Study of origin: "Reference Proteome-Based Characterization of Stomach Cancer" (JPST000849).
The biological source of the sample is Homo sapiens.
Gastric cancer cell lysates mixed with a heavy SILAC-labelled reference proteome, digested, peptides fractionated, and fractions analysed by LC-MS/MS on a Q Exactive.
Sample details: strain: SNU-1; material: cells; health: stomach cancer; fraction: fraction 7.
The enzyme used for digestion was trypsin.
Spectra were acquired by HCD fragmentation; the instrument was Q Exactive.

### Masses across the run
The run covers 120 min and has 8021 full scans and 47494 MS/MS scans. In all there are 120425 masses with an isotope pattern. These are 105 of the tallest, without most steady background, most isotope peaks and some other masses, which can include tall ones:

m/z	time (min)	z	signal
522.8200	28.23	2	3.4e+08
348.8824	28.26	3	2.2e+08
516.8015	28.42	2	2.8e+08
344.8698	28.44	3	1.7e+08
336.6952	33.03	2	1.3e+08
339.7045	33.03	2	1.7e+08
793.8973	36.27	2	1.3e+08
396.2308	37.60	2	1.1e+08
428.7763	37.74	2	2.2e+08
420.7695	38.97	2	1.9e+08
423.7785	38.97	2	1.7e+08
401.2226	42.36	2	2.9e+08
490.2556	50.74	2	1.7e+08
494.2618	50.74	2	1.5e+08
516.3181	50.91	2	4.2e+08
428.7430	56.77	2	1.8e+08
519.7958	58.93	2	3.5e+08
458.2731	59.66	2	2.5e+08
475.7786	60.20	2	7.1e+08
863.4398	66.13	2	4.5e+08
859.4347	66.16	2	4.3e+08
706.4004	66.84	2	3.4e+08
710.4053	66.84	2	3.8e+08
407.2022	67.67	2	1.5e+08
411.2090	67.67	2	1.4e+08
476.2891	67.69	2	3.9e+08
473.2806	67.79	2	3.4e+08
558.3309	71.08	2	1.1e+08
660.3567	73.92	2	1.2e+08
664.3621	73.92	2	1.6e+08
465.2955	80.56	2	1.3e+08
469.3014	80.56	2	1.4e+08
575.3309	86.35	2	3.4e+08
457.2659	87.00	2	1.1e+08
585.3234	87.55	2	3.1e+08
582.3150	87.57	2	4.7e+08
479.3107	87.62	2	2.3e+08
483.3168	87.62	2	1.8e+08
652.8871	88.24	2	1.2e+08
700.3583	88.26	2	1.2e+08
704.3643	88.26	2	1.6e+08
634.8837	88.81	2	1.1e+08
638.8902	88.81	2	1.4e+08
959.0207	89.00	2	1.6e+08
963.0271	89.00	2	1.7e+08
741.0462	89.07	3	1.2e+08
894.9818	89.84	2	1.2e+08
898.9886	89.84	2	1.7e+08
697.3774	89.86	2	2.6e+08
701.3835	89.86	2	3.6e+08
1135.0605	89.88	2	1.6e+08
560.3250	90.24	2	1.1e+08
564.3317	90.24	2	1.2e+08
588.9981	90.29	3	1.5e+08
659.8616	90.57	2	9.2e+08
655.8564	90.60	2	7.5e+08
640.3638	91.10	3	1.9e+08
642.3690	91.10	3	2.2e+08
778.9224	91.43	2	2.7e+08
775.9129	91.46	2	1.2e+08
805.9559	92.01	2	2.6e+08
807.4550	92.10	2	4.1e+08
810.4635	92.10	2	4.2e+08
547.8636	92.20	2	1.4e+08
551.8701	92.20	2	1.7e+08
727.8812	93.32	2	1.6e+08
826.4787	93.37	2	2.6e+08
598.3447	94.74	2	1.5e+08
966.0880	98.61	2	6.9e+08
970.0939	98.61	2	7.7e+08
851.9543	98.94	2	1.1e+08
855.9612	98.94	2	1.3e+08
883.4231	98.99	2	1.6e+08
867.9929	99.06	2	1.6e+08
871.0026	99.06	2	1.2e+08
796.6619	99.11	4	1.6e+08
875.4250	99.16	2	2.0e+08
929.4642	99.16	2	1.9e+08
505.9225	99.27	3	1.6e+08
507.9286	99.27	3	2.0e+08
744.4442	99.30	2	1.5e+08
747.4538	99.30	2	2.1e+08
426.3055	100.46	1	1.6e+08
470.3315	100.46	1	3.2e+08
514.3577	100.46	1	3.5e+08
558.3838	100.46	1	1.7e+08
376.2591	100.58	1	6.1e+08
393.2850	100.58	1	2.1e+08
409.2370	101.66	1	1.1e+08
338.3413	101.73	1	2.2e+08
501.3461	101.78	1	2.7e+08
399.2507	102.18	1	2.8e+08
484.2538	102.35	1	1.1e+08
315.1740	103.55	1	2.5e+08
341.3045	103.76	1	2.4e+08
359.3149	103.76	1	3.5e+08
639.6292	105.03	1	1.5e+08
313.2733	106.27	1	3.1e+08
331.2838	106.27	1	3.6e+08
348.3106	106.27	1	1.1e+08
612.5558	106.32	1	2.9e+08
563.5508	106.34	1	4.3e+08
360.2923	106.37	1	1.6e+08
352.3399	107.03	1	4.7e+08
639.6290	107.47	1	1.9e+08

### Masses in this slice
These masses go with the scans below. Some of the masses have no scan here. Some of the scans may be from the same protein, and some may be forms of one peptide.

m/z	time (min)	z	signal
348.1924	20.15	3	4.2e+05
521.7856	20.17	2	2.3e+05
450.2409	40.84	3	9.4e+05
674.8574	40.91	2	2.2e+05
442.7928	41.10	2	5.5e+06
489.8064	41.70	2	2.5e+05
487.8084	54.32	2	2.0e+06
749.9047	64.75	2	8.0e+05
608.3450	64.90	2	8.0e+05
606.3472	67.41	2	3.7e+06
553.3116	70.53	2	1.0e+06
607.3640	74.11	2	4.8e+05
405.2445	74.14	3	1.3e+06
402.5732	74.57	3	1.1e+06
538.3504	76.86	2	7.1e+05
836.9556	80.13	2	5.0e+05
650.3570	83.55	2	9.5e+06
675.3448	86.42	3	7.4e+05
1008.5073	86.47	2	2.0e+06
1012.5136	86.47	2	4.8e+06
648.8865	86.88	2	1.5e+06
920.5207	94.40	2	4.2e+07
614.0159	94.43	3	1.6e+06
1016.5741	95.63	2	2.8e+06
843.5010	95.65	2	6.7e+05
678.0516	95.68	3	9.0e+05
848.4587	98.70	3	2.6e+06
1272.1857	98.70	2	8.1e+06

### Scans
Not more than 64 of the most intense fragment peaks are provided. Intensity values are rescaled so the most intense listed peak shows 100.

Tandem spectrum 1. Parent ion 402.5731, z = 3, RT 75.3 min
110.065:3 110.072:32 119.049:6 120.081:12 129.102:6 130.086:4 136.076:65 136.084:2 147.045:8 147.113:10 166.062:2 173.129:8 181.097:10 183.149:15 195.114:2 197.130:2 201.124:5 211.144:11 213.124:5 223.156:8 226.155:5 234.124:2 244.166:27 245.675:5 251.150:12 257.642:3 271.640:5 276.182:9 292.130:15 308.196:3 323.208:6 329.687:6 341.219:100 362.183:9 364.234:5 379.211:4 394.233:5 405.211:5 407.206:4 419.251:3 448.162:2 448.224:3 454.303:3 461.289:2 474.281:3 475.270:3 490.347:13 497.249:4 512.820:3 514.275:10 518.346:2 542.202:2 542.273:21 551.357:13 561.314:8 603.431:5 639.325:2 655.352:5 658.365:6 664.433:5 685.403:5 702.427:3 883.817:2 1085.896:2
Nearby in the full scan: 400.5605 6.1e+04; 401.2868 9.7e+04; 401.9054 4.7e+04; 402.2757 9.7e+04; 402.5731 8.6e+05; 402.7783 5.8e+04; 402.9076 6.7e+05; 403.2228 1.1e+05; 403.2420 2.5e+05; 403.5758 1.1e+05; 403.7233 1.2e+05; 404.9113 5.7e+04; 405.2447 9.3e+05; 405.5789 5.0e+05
Annotation:
  147.113 y1 +K
  244.166 y2 +P
  341.219 y3 +P
  454.303 y4 +L
  551.357 y5 +P
  276.182 y5 2+
  292.130 b2 +YQ
  405.211 b3 +I
  542.273 b4 +H
  271.640 b4 2+
  655.352 b5 +I
  129.102 y1-H2O
  130.086 y1-NH3
  226.155 y2-H2O
  323.208 y3-H2O
  514.275 a4
  183.149 internal IP-CO
  195.114 internal PP
  211.144 internal IP
  223.156 internal IH-CO
  251.150 internal IH
  308.196 internal PLP
  364.234 internal IHI
  379.211 internal QIH
  461.289 internal IHIP
  110.072 immonium H
  136.076 immonium Y
Peptide: YQIHIPLPPK [0.99]
Source protein: 26S proteasome regulatory subunit 7 (PSMC2, P35998)

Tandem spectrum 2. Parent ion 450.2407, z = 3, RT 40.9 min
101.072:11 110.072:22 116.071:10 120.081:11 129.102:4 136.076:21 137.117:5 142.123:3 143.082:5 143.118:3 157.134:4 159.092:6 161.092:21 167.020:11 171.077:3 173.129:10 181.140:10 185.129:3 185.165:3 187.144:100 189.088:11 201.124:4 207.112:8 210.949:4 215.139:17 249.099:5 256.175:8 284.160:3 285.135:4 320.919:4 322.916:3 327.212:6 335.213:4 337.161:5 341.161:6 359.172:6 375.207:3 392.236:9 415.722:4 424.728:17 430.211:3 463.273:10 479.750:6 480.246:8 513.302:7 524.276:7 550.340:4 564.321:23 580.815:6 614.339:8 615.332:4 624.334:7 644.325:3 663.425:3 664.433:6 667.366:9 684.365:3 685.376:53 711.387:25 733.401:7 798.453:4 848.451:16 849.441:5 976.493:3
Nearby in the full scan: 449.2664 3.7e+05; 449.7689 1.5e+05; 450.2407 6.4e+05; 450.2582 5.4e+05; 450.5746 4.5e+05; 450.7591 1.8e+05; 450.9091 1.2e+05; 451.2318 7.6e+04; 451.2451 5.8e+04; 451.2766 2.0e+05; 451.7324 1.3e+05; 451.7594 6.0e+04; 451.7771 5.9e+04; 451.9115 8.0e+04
Annotation:
  181.140 y1 +R[Label:13C(6)]
  335.213 y3 +PG
  392.236 y4 +G
  463.273 y5 +A
  564.321 y6 +T
  711.387 y7 +F
  848.451 y8 +H
  424.728 y8 2+
  524.276 y10 2+ +AQ
  580.815 y11 2+ +L
  624.334 y12 2+ +S
  189.088 b2 +TS
  375.207 y4-NH3
  415.722 y8-H2O 2+
  479.750 y9-H2O 2+
  480.246 y9-NH3 2+
  615.332 y12-H2O 2+
  171.077 b2-H2O
  284.160 b3-H2O
  161.092 a2
  337.161 internal AQH
  101.072 immonium Q
  110.072 immonium H
  120.081 immonium F
Peptide: TSLAQHFTAGPGR[Label:13C(6)] [0.99]
Source protein: tRNA (uracil-5-)-methyltransferase homolog A (TRMT2A, Q8IZ69)

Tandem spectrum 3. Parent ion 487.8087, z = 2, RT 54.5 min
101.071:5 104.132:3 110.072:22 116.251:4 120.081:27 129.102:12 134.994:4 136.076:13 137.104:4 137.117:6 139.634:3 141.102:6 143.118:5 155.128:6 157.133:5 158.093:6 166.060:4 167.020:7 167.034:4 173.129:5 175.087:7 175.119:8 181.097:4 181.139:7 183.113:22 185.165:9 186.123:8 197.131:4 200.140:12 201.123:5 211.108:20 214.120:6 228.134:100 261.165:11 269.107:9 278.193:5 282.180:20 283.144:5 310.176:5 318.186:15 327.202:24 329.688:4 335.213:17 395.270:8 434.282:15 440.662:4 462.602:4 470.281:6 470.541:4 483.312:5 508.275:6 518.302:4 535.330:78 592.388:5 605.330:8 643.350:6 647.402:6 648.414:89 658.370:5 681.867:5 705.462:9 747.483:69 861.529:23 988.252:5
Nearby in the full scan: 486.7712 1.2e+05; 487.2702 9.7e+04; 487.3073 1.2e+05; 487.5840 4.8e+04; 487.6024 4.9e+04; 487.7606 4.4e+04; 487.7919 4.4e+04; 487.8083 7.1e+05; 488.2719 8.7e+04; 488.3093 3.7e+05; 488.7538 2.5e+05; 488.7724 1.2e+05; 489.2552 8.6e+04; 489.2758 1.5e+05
Annotation:
  181.139 y1 +R[Label:13C(6)]
  278.193 y2 +P
  335.213 y3 +G
  434.282 y4 +V
  535.330 y5 +T
  648.414 y6 +I
  747.483 y7 +V
  861.529 y8 +N
  228.134 b2 +LN
  327.202 b3 +V
  261.165 y2-NH3
  318.186 y3-NH3
  518.302 y5-NH3
  211.108 b2-NH3
  310.176 b3-NH3
  200.140 a2
  173.129 internal TV-CO
  183.113 internal TV-H2O
  186.123 internal NV-CO
  201.123 internal TV
  214.120 internal NV
Peptide: LNVITVGPR[Label:13C(6)] [0.99]
Source protein: Catalase (CAT, P04040)

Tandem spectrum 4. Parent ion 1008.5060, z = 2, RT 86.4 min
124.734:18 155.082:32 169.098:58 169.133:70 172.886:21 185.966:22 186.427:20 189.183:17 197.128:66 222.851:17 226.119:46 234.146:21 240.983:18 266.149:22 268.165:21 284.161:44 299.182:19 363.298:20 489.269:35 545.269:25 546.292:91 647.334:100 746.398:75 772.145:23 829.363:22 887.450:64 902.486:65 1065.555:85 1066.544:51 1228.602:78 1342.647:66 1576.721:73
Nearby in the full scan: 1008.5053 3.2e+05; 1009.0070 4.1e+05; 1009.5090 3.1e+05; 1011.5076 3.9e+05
Annotation:
  234.146 y2 +SK
  489.269 y5 +PSA
  546.292 y6 +G
  647.334 y7 +T
  746.398 y8 +V
  902.486 y10 +GV
  1065.555 y11 +Y
  1228.602 y12 +Y
  1342.647 y13 +N
  155.082 b2-H2O
  226.119 b3-H2O
  169.098 internal AP
  169.133 internal PV-CO
  197.128 internal PV
  266.149 internal PVS-H2O
  268.165 internal APV
  284.161 internal PVS
  545.269 internal PVSFN
Peptide: ATAPVSFNYYGVVTGPSASK [0.90]
Source protein: BRO1 domain-containing protein BROX (BROX, Q5VW32)

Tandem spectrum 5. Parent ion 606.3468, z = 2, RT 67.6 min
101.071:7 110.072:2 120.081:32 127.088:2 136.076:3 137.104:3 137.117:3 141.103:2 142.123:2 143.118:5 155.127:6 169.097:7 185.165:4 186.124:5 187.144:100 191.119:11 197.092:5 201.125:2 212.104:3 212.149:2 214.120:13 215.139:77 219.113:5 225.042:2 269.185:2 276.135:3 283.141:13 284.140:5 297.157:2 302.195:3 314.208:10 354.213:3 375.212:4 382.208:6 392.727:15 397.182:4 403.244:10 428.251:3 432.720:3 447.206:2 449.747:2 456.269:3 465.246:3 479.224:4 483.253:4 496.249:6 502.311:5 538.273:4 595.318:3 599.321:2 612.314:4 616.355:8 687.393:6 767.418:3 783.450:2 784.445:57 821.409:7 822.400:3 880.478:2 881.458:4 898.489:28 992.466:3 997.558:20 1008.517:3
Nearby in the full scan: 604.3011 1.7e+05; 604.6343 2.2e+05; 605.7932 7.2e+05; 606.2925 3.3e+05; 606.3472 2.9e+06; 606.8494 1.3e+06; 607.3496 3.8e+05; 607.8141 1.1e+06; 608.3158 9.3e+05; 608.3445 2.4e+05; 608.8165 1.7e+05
Annotation:
  155.127 y1 +K[Label:13C(6)15N(2)]
  302.195 y2 +F
  403.244 y3 +T
  502.311 y4 +V
  616.355 y5 +N
  687.393 y6 +A
  784.445 y7 +P
  392.727 y7 2+
  898.489 y8 +N
  449.747 y8 2+
  997.558 y9 +V
  215.139 b2 +TL
  314.208 b3 +V
  428.251 b4 +N
  137.117 y1-H2O
  767.418 y7-NH3
  880.478 y8-H2O
  881.458 y8-NH3
  187.144 a2
  141.103 internal PA-CO
  169.097 internal PA
  186.124 internal VN-CO
  201.125 internal VT
  212.104 internal NP
  214.120 internal VN
  283.141 internal NPA
  382.208 internal VNPA
  397.182 internal NPAN
  120.081 immonium F
Peptide: TLVNPANVTFK[Label:13C(6)15N(2)] [0.99]
Source protein: Acyl-protein thioesterase 1 (LYPLA1, O75608)

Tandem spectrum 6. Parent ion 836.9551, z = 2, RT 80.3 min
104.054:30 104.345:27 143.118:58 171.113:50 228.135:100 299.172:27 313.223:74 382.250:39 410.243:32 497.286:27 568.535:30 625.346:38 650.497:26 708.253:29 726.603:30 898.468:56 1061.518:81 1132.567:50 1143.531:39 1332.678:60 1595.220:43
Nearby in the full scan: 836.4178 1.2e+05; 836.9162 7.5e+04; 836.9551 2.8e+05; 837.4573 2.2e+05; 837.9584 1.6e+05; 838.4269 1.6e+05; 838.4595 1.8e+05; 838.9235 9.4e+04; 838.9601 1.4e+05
Annotation:
  382.250 y3 +VQK[Label:13C(6)15N(2)]
  497.286 y4 +D
  625.346 y5 +Q
  898.468 y8 +SSV
  1061.518 y9 +Y
  1132.567 y10 +A
  1332.678 y12 +SL
  171.113 b2 +VA
  228.135 b3 +G
  410.243 b5-H2O
  143.118 a2
Peptide: VAGISLAYSSVQDVQK[Label:13C(6)15N(2)] [0.99]
Source protein: ADP-ribosylhydrolase ARH3 (ADPRS, Q9NX46)

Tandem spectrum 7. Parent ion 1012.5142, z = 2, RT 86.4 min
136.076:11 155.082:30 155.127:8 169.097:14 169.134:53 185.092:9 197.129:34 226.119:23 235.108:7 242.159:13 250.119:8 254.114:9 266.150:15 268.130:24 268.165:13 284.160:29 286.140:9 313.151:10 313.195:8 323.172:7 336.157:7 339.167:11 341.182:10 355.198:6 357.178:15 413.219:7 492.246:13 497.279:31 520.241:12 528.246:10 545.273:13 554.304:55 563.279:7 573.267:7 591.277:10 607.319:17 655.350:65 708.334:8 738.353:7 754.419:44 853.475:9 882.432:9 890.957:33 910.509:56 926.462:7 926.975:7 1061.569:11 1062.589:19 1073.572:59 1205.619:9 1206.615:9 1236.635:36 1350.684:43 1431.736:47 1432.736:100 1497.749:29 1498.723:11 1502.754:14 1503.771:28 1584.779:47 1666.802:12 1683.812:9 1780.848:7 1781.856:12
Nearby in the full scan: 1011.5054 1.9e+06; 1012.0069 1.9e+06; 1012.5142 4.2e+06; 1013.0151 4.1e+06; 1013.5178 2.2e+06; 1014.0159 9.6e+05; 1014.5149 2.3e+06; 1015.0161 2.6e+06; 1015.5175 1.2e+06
Against scan 4, the neutral mass is about 8.02 Da heavier. Shifted by that mass: that scan's y2 to 242.159, y5 to 497.279, y6 to 554.304, y7 to 655.350, y8 to 754.419.
Annotation:
  155.127 y1 +K[Label:13C(6)15N(2)]
  242.159 y2 +S
  313.195 y3 +A
  497.279 y5 +PS
  554.304 y6 +G
  655.350 y7 +T
  754.419 y8 +V
  910.509 y10 +GV
  1073.572 y11 +Y
  1236.635 y12 +Y
  1350.684 y13 +N
  1497.749 y14 +F
  1584.779 y15 +S
  890.957 y17 2+ +PV
  341.182 b4
  882.432 y17-NH3 2+
  155.082 b2-H2O
  226.119 b3-H2O
  323.172 b4-H2O
  169.097 internal AP
  169.134 internal PV-CO
  185.092 internal PS
  197.129 internal PV
  235.108 internal SF
  266.150 internal PVS-H2O
  268.165 internal APV
  284.160 internal PVS
  313.151 internal GPSA
  355.198 internal APVS
  545.273 internal PVSFN
  708.334 internal PVSFNY
  136.076 immonium Y
Peptide: ATAPVSFNYYGVVTGPSASK[Label:13C(6)15N(2)] [0.99]
Source protein: BRO1 domain-containing protein BROX (BROX, Q5VW32)

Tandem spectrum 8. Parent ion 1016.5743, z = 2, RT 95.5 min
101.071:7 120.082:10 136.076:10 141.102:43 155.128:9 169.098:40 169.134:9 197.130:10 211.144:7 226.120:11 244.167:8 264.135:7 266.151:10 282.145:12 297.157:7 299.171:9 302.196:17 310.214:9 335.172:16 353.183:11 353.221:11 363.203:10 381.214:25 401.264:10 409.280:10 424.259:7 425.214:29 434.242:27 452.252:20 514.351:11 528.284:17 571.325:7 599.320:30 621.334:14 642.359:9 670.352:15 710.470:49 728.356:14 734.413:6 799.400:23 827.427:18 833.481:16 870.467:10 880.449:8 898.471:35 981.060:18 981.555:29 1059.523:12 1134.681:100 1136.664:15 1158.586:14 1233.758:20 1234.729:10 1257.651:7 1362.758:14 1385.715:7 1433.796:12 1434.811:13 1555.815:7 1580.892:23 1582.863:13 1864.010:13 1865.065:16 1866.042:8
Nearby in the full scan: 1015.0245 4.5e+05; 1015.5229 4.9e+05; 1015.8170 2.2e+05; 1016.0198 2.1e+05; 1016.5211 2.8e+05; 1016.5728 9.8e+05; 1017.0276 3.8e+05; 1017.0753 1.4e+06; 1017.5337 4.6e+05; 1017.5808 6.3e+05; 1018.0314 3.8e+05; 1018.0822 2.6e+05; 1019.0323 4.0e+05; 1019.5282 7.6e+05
Annotation:
  155.128 y1 +K[Label:13C(6)15N(2)]
  302.196 y2 +F
  401.264 y3 +V
  514.351 y4 +L
  710.470 y6 +PV
  1134.681 y10
  1233.758 y11 +V
  1580.892 y14 +FAE
  981.060 y18 2+
  169.098 b2 +AP
  266.151 b3 +P
  353.183 b4 +S
  452.252 b5 +V
  599.320 b6 +F
  670.352 b7 +A
  799.400 b8 +E
  898.471 b9 +V
  335.172 b4-H2O
  434.242 b5-H2O
  880.449 b9-H2O
  141.102 a2
  424.259 a5
  571.325 a6
  642.359 a7
  169.134 internal VP-CO
  197.130 internal VP
  226.120 internal PQ
  264.135 internal PPS-H2O
  282.145 internal PPS
  297.157 internal PQA
  310.214 internal PVL
  381.214 internal PPSV
  409.280 internal PVLV
  425.214 internal PQAQ
  528.284 internal PPSVF
  621.334 internal PQAQPV
  101.071 immonium Q
  120.082 immonium F
  981.555 y18 2+ 13C
Peptide: APPSVFAEVPQAQPVLVFK[Label:13C(6)15N(2)] [0.99]
Source protein: Aspartate aminotransferase, cytoplasmic (GOT1, P17174)

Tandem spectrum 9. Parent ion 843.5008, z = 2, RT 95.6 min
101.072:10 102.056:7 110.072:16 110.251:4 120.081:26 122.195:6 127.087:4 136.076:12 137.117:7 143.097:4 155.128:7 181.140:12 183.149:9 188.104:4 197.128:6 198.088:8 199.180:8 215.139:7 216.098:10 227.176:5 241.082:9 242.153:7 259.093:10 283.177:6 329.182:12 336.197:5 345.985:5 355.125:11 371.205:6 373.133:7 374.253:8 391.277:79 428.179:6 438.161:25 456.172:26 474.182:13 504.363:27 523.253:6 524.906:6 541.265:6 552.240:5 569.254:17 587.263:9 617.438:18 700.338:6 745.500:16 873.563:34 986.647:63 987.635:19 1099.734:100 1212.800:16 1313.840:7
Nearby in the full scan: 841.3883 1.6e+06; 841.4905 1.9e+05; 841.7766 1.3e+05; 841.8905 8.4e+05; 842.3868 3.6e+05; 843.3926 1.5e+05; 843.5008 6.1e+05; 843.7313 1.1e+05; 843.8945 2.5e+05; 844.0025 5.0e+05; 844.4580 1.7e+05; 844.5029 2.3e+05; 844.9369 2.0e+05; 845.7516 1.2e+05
Annotation:
  181.140 y1 +R[Label:13C(6)]
  391.277 y3 +PL
  504.363 y4 +L
  617.438 y5 +L
  745.500 y6 +Q
  873.563 y7 +Q
  986.647 y8 +L
  1099.734 y9 +I
  1212.800 y10 +I
  1313.840 y11 +T
  259.093 b2 +EE
  373.133 b3 +N
  474.182 b4 +T
  587.263 b5 +I
  700.338 b6 +I
  374.253 y3-NH3
  241.082 b2-H2O
  355.125 b3-H2O
  456.172 b4-H2O
  569.254 b5-H2O
  102.056 a1
  188.104 internal NT-CO
  197.128 internal TI-H2O
  198.088 internal NT-H2O
  199.180 internal II-CO
  215.139 internal TI
  216.098 internal NT
  227.176 internal II
  329.182 internal NTI
  101.072 immonium Q
Peptide: EENTIILQQLLPLR[Label:13C(6)] [0.99]
Source protein: Neurolysin, mitochondrial (NLN, Q9BYT8)

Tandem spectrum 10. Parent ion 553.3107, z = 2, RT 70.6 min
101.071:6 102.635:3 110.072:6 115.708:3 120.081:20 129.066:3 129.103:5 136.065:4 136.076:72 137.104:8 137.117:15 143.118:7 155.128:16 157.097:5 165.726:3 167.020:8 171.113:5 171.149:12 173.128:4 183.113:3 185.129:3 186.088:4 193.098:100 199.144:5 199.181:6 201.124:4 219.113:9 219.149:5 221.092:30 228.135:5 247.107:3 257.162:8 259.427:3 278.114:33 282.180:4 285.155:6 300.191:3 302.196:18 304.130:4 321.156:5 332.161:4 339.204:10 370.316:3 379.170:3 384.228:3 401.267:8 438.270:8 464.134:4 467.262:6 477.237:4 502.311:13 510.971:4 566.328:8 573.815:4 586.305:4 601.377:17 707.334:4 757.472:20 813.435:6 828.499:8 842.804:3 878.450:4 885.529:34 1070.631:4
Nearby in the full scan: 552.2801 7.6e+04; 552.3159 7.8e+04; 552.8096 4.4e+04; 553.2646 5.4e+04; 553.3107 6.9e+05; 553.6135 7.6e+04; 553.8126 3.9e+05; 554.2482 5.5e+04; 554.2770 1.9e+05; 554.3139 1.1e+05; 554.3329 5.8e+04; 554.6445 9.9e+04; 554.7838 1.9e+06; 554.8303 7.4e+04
Annotation:
  155.128 y1 +K[Label:13C(6)15N(2)]
  302.196 y2 +F
  401.267 y3 +V
  502.311 y4 +T
  601.377 y5 +V
  757.472 y7 +GV
  828.499 y8 +A
  885.529 y9 +G
  221.092 b2 +GY
  278.114 b3 +G
  137.117 y1-H2O
  586.305 b7-H2O
  193.098 a2
  101.071 internal GA-CO
  129.066 internal GA
  129.103 internal GV-CO
  157.097 internal GV
  171.149 internal VV-CO
  173.128 internal VT-CO
  183.113 internal VT-H2O
  186.088 internal GAG
  199.144 internal VV
  201.124 internal VT
  228.135 internal AGV
  282.180 internal VVT-H2O
  285.155 internal GAGV
  300.191 internal VVT
  120.081 immonium F
  136.076 immonium Y
Peptide: GYGAGVVTVFK[Label:13C(6)15N(2)] [0.99]
Source protein: ADP-ribosylhydrolase ARH3 (ADPRS, Q9NX46)

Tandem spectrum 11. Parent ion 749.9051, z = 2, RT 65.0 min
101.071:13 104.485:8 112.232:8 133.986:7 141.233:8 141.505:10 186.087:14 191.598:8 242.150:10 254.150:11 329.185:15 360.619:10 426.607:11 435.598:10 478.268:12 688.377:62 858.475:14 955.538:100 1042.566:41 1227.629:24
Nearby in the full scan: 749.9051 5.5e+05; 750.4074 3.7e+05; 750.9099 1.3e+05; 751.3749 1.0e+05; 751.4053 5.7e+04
Annotation:
  688.377 y6
  858.475 y8 +GL
  955.538 y9 +P
  478.268 y9 2+
  1042.566 y10 +S
  1227.629 y12 +GQ
  329.185 b4
  254.150 b3-H2O
  186.087 internal GQ
  101.071 immonium Q
Peptide: ASIGQSPGLPSTTFK[Label:13C(6)15N(2)] [0.90]
Source protein: Regulation of nuclear pre-mRNA domain-containing protein 2 (RPRD2, Q5VT52)

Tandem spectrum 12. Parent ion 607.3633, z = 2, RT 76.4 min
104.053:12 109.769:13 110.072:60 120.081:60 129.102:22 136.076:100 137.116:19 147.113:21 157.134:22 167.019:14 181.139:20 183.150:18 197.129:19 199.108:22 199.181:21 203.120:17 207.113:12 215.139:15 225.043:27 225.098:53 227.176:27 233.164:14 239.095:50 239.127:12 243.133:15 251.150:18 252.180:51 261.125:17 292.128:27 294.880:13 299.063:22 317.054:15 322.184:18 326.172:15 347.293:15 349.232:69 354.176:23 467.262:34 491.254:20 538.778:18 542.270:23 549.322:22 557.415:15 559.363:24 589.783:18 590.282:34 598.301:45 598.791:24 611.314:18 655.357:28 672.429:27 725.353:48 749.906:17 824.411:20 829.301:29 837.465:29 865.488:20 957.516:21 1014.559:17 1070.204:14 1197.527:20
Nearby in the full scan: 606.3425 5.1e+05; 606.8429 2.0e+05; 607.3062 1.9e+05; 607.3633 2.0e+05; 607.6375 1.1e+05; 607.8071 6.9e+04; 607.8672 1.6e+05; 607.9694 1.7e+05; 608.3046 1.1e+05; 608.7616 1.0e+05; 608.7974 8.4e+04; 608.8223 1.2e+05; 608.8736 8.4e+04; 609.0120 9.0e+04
Compared with scan 1, the neutral mass is about 8.01 Da heavier. Shared peaks include that scan's b2, b4 and b5. Moved by the same mass: that scan's y2 to 252.180, y3 to 349.232, y5 to 559.363.
Annotation:
  252.180 y2 +PK[Label:13C(6)15N(2)]
  349.232 y3 +P
  559.363 y5 +PL
  292.128 b2 +YQ
  542.270 b4 +IH
  655.357 b5 +I
  865.488 b7 +PL
  137.116 y1-H2O
  110.072 immonium H
  136.076 immonium Y
Peptide: YQIHIPLPPK[Label:13C(6)15N(2)] [0.98]
Source protein: 26S proteasome regulatory subunit 7 (PSMC2, P35998)

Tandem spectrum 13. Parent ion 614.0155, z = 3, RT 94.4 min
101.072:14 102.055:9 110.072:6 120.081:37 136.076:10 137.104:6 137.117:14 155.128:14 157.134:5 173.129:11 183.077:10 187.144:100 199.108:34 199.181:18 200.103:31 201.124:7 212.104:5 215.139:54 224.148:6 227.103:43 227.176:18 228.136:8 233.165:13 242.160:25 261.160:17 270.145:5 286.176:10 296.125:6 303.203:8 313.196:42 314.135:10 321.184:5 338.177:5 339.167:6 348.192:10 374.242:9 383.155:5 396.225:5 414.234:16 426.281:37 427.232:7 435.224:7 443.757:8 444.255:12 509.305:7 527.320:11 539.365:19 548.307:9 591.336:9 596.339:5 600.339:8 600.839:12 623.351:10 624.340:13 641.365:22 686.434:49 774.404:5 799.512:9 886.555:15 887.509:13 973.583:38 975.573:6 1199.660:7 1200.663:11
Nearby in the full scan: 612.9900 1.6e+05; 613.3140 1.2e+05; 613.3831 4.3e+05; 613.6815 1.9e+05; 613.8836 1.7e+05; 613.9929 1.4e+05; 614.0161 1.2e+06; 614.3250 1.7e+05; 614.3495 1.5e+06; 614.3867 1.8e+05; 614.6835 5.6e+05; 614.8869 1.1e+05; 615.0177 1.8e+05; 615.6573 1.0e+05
Annotation:
  155.128 y1 +K[Label:13C(6)15N(2)]
  242.160 y2 +S
  313.196 y3 +A
  426.281 y4 +I
  539.365 y5 +I
  686.434 y6 +F
  799.512 y7 +L
  886.555 y8 +S
  973.583 y9 +S
  1199.660 y11 +PE
  600.339 y11 2+
  215.139 b2 +TL
  286.176 b3 +A
  414.234 b4 +Q
  527.320 b5 +L
  641.365 b6 +N
  137.117 y1-H2O
  224.148 y2-H2O
  591.336 y11-H2O 2+
  396.225 b4-H2O
  509.305 b5-H2O
  623.351 b6-H2O
  624.340 b6-NH3
  187.144 a2
  173.129 internal SL-CO
  199.108 internal PE-CO
  199.181 internal II-CO
  200.103 internal AQ
  201.124 internal SL
  212.104 internal NP
  227.103 internal PE
  227.176 internal II
  228.136 internal LN
  233.165 internal LF-CO
  261.160 internal LF
  296.125 internal PES-H2O
  314.135 internal PES
  348.192 internal SLF
  374.242 internal LFI
  427.232 internal AQLN
  435.224 internal SSLF
  101.072 immonium Q
  102.055 immonium E
  120.081 immonium F
  600.839 y11 2+ 13C
Peptide: TLAQLNPESSLFIIASK[Label:13C(6)15N(2)] [0.99]
Source protein: Glucose-6-phosphate isomerase (GPI, P06744)

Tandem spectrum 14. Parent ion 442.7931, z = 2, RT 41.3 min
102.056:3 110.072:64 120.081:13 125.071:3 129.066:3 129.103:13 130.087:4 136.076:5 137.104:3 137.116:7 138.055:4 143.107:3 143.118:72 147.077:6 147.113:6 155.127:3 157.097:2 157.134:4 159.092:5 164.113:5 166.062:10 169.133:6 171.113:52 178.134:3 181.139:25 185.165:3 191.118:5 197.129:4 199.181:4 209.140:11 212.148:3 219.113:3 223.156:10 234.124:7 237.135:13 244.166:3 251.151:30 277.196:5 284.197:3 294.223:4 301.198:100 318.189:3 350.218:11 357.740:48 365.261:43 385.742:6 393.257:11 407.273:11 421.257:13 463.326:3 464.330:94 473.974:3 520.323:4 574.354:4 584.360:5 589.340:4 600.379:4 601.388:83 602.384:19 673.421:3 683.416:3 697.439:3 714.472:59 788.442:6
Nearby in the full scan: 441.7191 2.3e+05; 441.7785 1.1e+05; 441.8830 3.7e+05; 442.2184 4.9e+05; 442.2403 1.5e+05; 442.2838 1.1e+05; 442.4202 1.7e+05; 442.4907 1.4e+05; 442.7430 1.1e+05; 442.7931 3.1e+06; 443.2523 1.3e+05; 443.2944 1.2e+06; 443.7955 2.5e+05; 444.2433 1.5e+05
Annotation:
  181.139 y1 +R[Label:13C(6)]
  294.223 y2 +L
  365.261 y3 +A
  464.330 y4 +V
  601.388 y5 +H
  301.198 y5 2+
  714.472 y6 +L
  357.740 y6 2+
  407.273 y7 2+ +V
  171.113 b2 +AV
  284.197 b3 +L
  421.257 b4 +H
  520.323 b5 +V
  164.113 y1-NH3
  277.196 y2-NH3
  584.360 y5-NH3
  697.439 y6-NH3
  143.118 a2
  209.140 internal HV-CO
  223.156 internal LH-CO
  237.135 internal HV
  251.151 internal LH
  350.218 internal VLH
  110.072 immonium H
Peptide: AVLHVALR[Label:13C(6)] [0.99]
Source protein: Glucose-6-phosphate isomerase (GPI, P06744)

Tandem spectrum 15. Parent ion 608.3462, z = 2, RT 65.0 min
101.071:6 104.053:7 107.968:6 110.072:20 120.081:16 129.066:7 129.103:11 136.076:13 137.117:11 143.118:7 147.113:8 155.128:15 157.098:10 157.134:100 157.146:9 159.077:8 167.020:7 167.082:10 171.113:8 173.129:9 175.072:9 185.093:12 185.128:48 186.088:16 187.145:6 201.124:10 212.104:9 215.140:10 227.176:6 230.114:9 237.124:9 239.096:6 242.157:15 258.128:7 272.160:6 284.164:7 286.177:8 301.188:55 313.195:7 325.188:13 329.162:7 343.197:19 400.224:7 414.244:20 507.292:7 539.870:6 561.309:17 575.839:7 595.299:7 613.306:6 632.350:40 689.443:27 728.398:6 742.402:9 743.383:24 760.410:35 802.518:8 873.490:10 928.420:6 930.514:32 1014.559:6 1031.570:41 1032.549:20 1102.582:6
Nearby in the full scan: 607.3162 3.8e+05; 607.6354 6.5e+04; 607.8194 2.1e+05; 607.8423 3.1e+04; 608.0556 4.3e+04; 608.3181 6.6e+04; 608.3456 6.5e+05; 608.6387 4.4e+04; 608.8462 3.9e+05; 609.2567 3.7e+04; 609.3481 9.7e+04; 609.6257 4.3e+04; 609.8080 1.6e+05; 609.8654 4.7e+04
Annotation:
  155.128 y1 +K[Label:13C(6)15N(2)]
  242.157 y2 +S
  313.195 y3 +A
  414.244 y4 +T
  561.309 y5 +F
  632.350 y6 +A
  760.410 y7 +Q
  873.490 y8 +I
  930.514 y9 +G
  1031.570 y10 +T
  185.128 b2 +AI
  286.177 b3 +T
  343.197 b4 +G
  137.117 y1-H2O
  742.402 y7-H2O
  743.383 y7-NH3
  325.188 b4-H2O
  157.134 a2
  143.118 internal GI-CO
  159.077 internal TG
  171.113 internal GI
  187.145 internal IT-CO
  215.140 internal IT
  272.160 internal ITG
  101.071 immonium Q
  120.081 immonium F
Peptide: AITGIQAFTASK[Label:13C(6)15N(2)] [0.99]
Source protein: Glutaryl-CoA dehydrogenase, mitochondrial (GCDH, Q92947)

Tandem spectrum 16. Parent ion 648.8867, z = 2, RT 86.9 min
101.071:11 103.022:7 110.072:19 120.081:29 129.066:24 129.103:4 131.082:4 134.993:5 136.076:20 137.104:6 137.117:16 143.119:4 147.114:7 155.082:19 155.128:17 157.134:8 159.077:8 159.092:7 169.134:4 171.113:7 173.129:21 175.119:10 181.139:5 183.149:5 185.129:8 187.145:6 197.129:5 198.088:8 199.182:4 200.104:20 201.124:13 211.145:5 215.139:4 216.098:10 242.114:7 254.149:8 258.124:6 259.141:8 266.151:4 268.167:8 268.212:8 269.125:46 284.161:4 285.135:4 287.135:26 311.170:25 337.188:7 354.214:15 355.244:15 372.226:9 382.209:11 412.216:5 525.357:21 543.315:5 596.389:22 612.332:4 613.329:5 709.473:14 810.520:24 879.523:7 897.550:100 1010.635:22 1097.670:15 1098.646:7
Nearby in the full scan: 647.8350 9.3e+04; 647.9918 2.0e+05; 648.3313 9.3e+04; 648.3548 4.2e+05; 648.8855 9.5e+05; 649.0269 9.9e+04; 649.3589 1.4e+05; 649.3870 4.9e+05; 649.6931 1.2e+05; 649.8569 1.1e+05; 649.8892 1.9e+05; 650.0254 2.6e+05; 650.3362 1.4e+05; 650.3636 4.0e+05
Annotation:
  155.128 y1 +K[Label:13C(6)15N(2)]
  268.212 y2 +L
  355.244 y3 +S
  525.357 y5 +GL
  596.389 y6 +A
  709.473 y7 +L
  810.520 y8 +T
  897.550 y9 +S
  1010.635 y10 +I
  1097.670 y11 +S
  129.066 b2 +AG
  200.104 b3 +A
  287.135 b4 +S
  137.117 y1-H2O
  269.125 b4-H2O
  382.209 b5-H2O
  101.071 a2
  259.141 a4
  131.082 internal AS-CO
  143.119 internal GL-CO
  157.134 internal LA-CO
  159.077 internal AS
  171.113 internal GL
  173.129 internal SI-CO
  185.129 internal LA
  187.145 internal TL-CO
  197.129 internal TL-H2O
  198.088 internal GAS-H2O
  201.124 internal SI
  215.139 internal TL
  216.098 internal GAS
Peptide: AGASISTLAGLSLK[Label:13C(6)15N(2)] [0.99]
Source protein: Dynactin subunit 4 (DCTN4, Q9UJW0)

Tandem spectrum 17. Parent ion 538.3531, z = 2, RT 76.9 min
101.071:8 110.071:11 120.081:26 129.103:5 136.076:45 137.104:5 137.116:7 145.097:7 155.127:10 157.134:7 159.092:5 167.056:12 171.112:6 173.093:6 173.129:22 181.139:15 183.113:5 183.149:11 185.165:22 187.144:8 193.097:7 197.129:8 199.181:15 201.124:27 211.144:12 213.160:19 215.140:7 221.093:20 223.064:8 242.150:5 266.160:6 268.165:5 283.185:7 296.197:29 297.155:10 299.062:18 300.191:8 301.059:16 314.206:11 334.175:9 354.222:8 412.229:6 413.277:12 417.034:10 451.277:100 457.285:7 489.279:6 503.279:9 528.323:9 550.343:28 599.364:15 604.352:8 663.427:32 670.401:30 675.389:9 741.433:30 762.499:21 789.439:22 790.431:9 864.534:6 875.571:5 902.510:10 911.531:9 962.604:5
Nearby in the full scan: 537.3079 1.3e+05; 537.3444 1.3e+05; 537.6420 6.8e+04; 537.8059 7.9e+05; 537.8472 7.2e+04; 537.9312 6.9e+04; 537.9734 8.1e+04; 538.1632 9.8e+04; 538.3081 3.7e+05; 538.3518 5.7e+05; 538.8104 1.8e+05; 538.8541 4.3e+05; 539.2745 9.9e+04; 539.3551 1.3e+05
Annotation:
  155.127 y1 +K[Label:13C(6)15N(2)]
  283.185 y2 +Q
  354.222 y3 +A
  451.277 y4 +P
  550.343 y5 +V
  663.427 y6 +L
  762.499 y7 +V
  875.571 y8 +L
  962.604 y9 +S
  201.124 b2 +LS
  314.206 b3 +L
  413.277 b4 +V
  137.116 y1-H2O
  266.160 y2-NH3
  183.113 b2-H2O
  296.197 b3-H2O
  173.129 a2
  268.165 internal VPA
  297.155 internal PAQ
  300.191 internal SLV
  101.071 immonium Q
Peptide: LSLVLVPAQK[Label:13C(6)15N(2)] [0.99]
Source protein: CUB domain-containing protein 1 (CDCP1, Q9H5V8)

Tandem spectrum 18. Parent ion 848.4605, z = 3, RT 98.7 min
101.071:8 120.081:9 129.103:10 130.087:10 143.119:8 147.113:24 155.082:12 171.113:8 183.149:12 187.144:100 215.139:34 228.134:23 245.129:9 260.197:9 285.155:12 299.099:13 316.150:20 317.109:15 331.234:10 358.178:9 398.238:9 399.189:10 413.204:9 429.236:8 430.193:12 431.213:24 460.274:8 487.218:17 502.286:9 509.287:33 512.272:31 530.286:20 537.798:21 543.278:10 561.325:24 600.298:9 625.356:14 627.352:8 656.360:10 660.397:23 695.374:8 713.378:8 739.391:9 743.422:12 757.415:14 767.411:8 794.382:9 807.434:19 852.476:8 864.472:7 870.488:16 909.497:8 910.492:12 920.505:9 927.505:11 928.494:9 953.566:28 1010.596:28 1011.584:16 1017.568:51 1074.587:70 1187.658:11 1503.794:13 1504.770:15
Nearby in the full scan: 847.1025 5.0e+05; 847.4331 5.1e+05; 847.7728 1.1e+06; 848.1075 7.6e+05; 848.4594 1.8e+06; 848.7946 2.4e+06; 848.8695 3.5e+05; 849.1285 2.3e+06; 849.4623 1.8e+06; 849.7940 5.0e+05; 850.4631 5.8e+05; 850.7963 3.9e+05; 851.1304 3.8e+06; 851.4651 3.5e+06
Annotation:
  147.113 y1 +K
  260.197 y2 +L
  331.234 y3 +A
  460.274 y4 +E
  561.325 y5 +T
  660.397 y6 +V
  807.434 y7 +M[Oxidation]
  920.505 y8 +L
  1017.568 y9 +P
  509.287 y9 2+
  1074.587 y10 +G
  537.798 y10 2+
  1187.658 y11 +L
  695.374 y13 2+ +SD
  1503.794 y15 +GG
  215.139 b2 +TI
  431.213 b4 +TD
  530.286 b5 +V
  757.415 b7 +IN
  870.488 b8 +I
  927.505 b9 +G
  129.103 y1-H2O
  130.087 y1-NH3
  953.566 y9-CH4SO
  1010.596 y10-CH4SO
  413.204 b4-H2O
  512.272 b5-H2O
  625.356 b6-H2O
  739.391 b7-H2O
  852.476 b8-H2O
  909.497 b9-H2O
  910.492 b9-NH3
  187.144 a2
  502.286 a5
  143.119 internal IG-CO
  155.082 internal GP
  171.113 internal IG
  228.134 internal IN
  285.155 internal NIG
  316.150 internal TDV
  317.109 internal GGSD
  358.178 internal PLM[Oxidation]
  398.238 internal INIG
  429.236 internal ITDV
Peptide: TITDVINIGIGGSDLGPLM[Oxidation]VTEALK [0.99]
Source protein: Glucose-6-phosphate isomerase (GPI, P06744)

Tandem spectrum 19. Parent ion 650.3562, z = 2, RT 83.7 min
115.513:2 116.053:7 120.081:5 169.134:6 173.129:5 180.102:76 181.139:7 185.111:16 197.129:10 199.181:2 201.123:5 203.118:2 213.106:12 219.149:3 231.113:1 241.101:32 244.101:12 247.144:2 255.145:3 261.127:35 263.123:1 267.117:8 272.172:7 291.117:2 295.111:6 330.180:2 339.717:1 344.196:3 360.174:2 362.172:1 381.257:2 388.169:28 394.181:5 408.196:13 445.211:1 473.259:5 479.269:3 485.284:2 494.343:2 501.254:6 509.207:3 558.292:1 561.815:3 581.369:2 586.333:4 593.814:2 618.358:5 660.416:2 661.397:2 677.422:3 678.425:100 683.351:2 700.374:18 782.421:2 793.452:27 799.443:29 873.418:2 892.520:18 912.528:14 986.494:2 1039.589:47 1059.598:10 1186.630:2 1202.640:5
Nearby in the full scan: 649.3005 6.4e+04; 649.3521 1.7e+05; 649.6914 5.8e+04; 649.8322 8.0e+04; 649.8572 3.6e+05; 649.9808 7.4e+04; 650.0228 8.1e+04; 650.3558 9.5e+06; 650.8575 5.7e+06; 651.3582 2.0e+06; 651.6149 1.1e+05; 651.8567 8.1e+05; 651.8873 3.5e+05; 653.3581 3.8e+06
Annotation:
  181.139 y1 +R[Label:13C(6)]
  381.257 y3 +TV
  494.343 y4 +L
  581.369 y5 +S
  678.425 y6 +P
  339.717 y6 2+
  793.452 y7 +D
  892.520 y8 +V
  1039.589 y9 +F
  1186.630 y10 +M[Oxidation]
  593.814 y10 2+
  261.127 b2 +IM[Oxidation]
  408.196 b3 +F
  660.416 y6-H2O
  661.397 y6-NH3
  561.815 y10-CH4SO 2+
  197.129 b2-CH4SO
  344.196 b3-CH4SO
  558.292 b5-CH4SO
  618.358 parent-CH4SO 2+
  173.129 internal SL-CO
  201.123 internal SL
  219.149 internal FV-CO
  247.144 internal FV
  267.117 internal M[Oxidation]F-CO
  295.111 internal M[Oxidation]F
  362.172 internal FVD
  394.181 internal M[Oxidation]FV
  509.207 internal M[Oxidation]FVD
  120.081 immonium F
Peptide: IM[Oxidation]FVDPSLTVR[Label:13C(6)] [0.99]
Source protein: Anterior gradient protein 2 homolog (AGR2, O95994) (or a close relative)

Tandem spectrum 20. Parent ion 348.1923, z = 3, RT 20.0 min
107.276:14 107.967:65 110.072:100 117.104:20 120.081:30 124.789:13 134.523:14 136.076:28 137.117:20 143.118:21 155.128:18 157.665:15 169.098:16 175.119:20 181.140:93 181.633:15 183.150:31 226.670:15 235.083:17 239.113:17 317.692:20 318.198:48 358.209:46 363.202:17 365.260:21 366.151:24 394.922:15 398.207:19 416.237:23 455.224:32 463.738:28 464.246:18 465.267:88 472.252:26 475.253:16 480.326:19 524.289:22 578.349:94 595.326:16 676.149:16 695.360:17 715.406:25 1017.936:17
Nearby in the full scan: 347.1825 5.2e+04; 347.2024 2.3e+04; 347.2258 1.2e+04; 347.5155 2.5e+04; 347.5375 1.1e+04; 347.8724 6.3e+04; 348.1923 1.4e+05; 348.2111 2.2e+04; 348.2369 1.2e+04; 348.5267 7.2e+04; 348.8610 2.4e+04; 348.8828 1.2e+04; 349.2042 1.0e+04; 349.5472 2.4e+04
Annotation:
  181.140 y1 +R[Label:13C(6)]
  318.198 y2 +H
  465.267 y3 +F
  578.349 y4 +L
  715.406 y5 +H
  358.209 y5 2+
  472.252 y7 2+ +NN
  463.738 y7-NH3 2+
  366.151 internal NNH
  110.072 immonium H
  120.081 immonium F
Peptide: VNNHLFHR[Label:13C(6)] [0.99]
Source protein: Phosphatidylinositol 5-phosphate 4-kinase type-2 gamma (PIP4K2C, Q8TBX8)

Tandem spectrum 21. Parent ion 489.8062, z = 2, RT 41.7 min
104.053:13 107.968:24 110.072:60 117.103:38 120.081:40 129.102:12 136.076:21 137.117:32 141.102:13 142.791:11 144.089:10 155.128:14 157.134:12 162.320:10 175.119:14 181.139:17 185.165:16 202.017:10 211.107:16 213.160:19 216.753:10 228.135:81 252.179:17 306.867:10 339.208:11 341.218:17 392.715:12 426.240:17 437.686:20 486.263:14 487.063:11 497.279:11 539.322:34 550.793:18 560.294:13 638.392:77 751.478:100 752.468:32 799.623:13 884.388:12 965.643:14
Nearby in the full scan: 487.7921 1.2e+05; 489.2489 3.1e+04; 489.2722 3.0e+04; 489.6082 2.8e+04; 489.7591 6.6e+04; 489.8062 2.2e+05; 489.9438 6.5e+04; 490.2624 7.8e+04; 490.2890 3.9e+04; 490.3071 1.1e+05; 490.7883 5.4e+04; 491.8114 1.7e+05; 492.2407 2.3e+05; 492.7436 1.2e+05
Annotation:
  181.139 y1 +R[Label:13C(6)]
  252.179 y2 +A
  339.208 y3 +S
  426.240 y4 +S
  539.322 y5 +I
  638.392 y6 +V
  751.478 y7 +I
  228.135 b2 +VQ
  341.218 b3 +I
  211.107 b2-NH3
  185.165 internal IV-CO
  213.160 internal IV
Peptide: VQIVISSAR[Label:13C(6)] [0.99]
Source protein: Chromosome transmission fidelity protein 8 homolog (CHTF8, P0CG13)

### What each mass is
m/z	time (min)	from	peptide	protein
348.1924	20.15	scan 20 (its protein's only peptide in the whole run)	VNNHLFHR[Label:13C(6)]	PIP4K2C (rests on one peptide)
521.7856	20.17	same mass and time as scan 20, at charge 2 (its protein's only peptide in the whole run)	VNNHLFHR[Label:13C(6)]	PIP4K2C (rests on one peptide)
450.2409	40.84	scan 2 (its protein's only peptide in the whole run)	TSLAQHFTAGPGR[Label:13C(6)]	TRMT2A (rests on one peptide)
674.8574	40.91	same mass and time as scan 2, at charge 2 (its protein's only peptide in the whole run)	TSLAQHFTAGPGR[Label:13C(6)]	TRMT2A (rests on one peptide)
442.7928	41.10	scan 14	AVLHVALR[Label:13C(6)]	GPI
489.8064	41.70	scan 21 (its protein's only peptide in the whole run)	VQIVISSAR[Label:13C(6)]	CHTF8 (rests on one peptide)
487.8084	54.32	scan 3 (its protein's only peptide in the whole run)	LNVITVGPR[Label:13C(6)]	CAT (rests on one peptide)
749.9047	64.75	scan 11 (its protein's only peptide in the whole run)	ASIGQSPGLPSTTFK[Label:13C(6)15N(2)]	RPRD2 (rests on one peptide)
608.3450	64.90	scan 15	AITGIQAFTASK[Label:13C(6)15N(2)]	GCDH
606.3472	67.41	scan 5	TLVNPANVTFK[Label:13C(6)15N(2)]	LYPLA1
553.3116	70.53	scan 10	GYGAGVVTVFK[Label:13C(6)15N(2)]	ADPRS
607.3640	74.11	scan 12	YQIHIPLPPK[Label:13C(6)15N(2)]	PSMC2
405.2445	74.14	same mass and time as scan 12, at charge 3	YQIHIPLPPK[Label:13C(6)15N(2)]	PSMC2
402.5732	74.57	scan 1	YQIHIPLPPK	PSMC2
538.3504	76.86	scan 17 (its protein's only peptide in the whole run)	LSLVLVPAQK[Label:13C(6)15N(2)]	CDCP1 (rests on one peptide)
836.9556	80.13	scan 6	VAGISLAYSSVQDVQK[Label:13C(6)15N(2)]	ADPRS
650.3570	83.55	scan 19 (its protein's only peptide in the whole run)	IM[Oxidation]FVDPSLTVR[Label:13C(6)]	AGR2 (or a close relative) (rests on one peptide)
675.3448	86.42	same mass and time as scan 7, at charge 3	ATAPVSFNYYGVVTGPSASK[Label:13C(6)15N(2)]	BROX
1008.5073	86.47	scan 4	ATAPVSFNYYGVVTGPSASK	BROX
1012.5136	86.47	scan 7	ATAPVSFNYYGVVTGPSASK[Label:13C(6)15N(2)]	BROX
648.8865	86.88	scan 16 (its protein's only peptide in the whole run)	AGASISTLAGLSLK[Label:13C(6)15N(2)]	DCTN4 (rests on one peptide)
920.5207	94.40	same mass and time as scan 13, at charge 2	TLAQLNPESSLFIIASK[Label:13C(6)15N(2)]	GPI
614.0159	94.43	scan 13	TLAQLNPESSLFIIASK[Label:13C(6)15N(2)]	GPI
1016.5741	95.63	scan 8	APPSVFAEVPQAQPVLVFK[Label:13C(6)15N(2)]	GOT1
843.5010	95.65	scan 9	EENTIILQQLLPLR[Label:13C(6)]	NLN
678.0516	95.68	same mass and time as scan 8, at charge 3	APPSVFAEVPQAQPVLVFK[Label:13C(6)15N(2)]	GOT1
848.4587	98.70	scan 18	TITDVINIGIGGSDLGPLM[Oxidation]VTEALK	GPI
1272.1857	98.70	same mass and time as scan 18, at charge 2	TITDVINIGIGGSDLGPLM[Oxidation]VTEALK	GPI

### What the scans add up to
- Scans 6 and 10: 2 peptides of ADP-ribosylhydrolase ARH3 (ADPRS, Q9NX46). These scans cover residues 115-125 and 157-172 of its 363 residues.
- Scans 13, 14 and 18: 3 peptides of Glucose-6-phosphate isomerase (GPI, P06744). These scans cover residues 97-104, 148-172 and 195-211 of its 558 residues.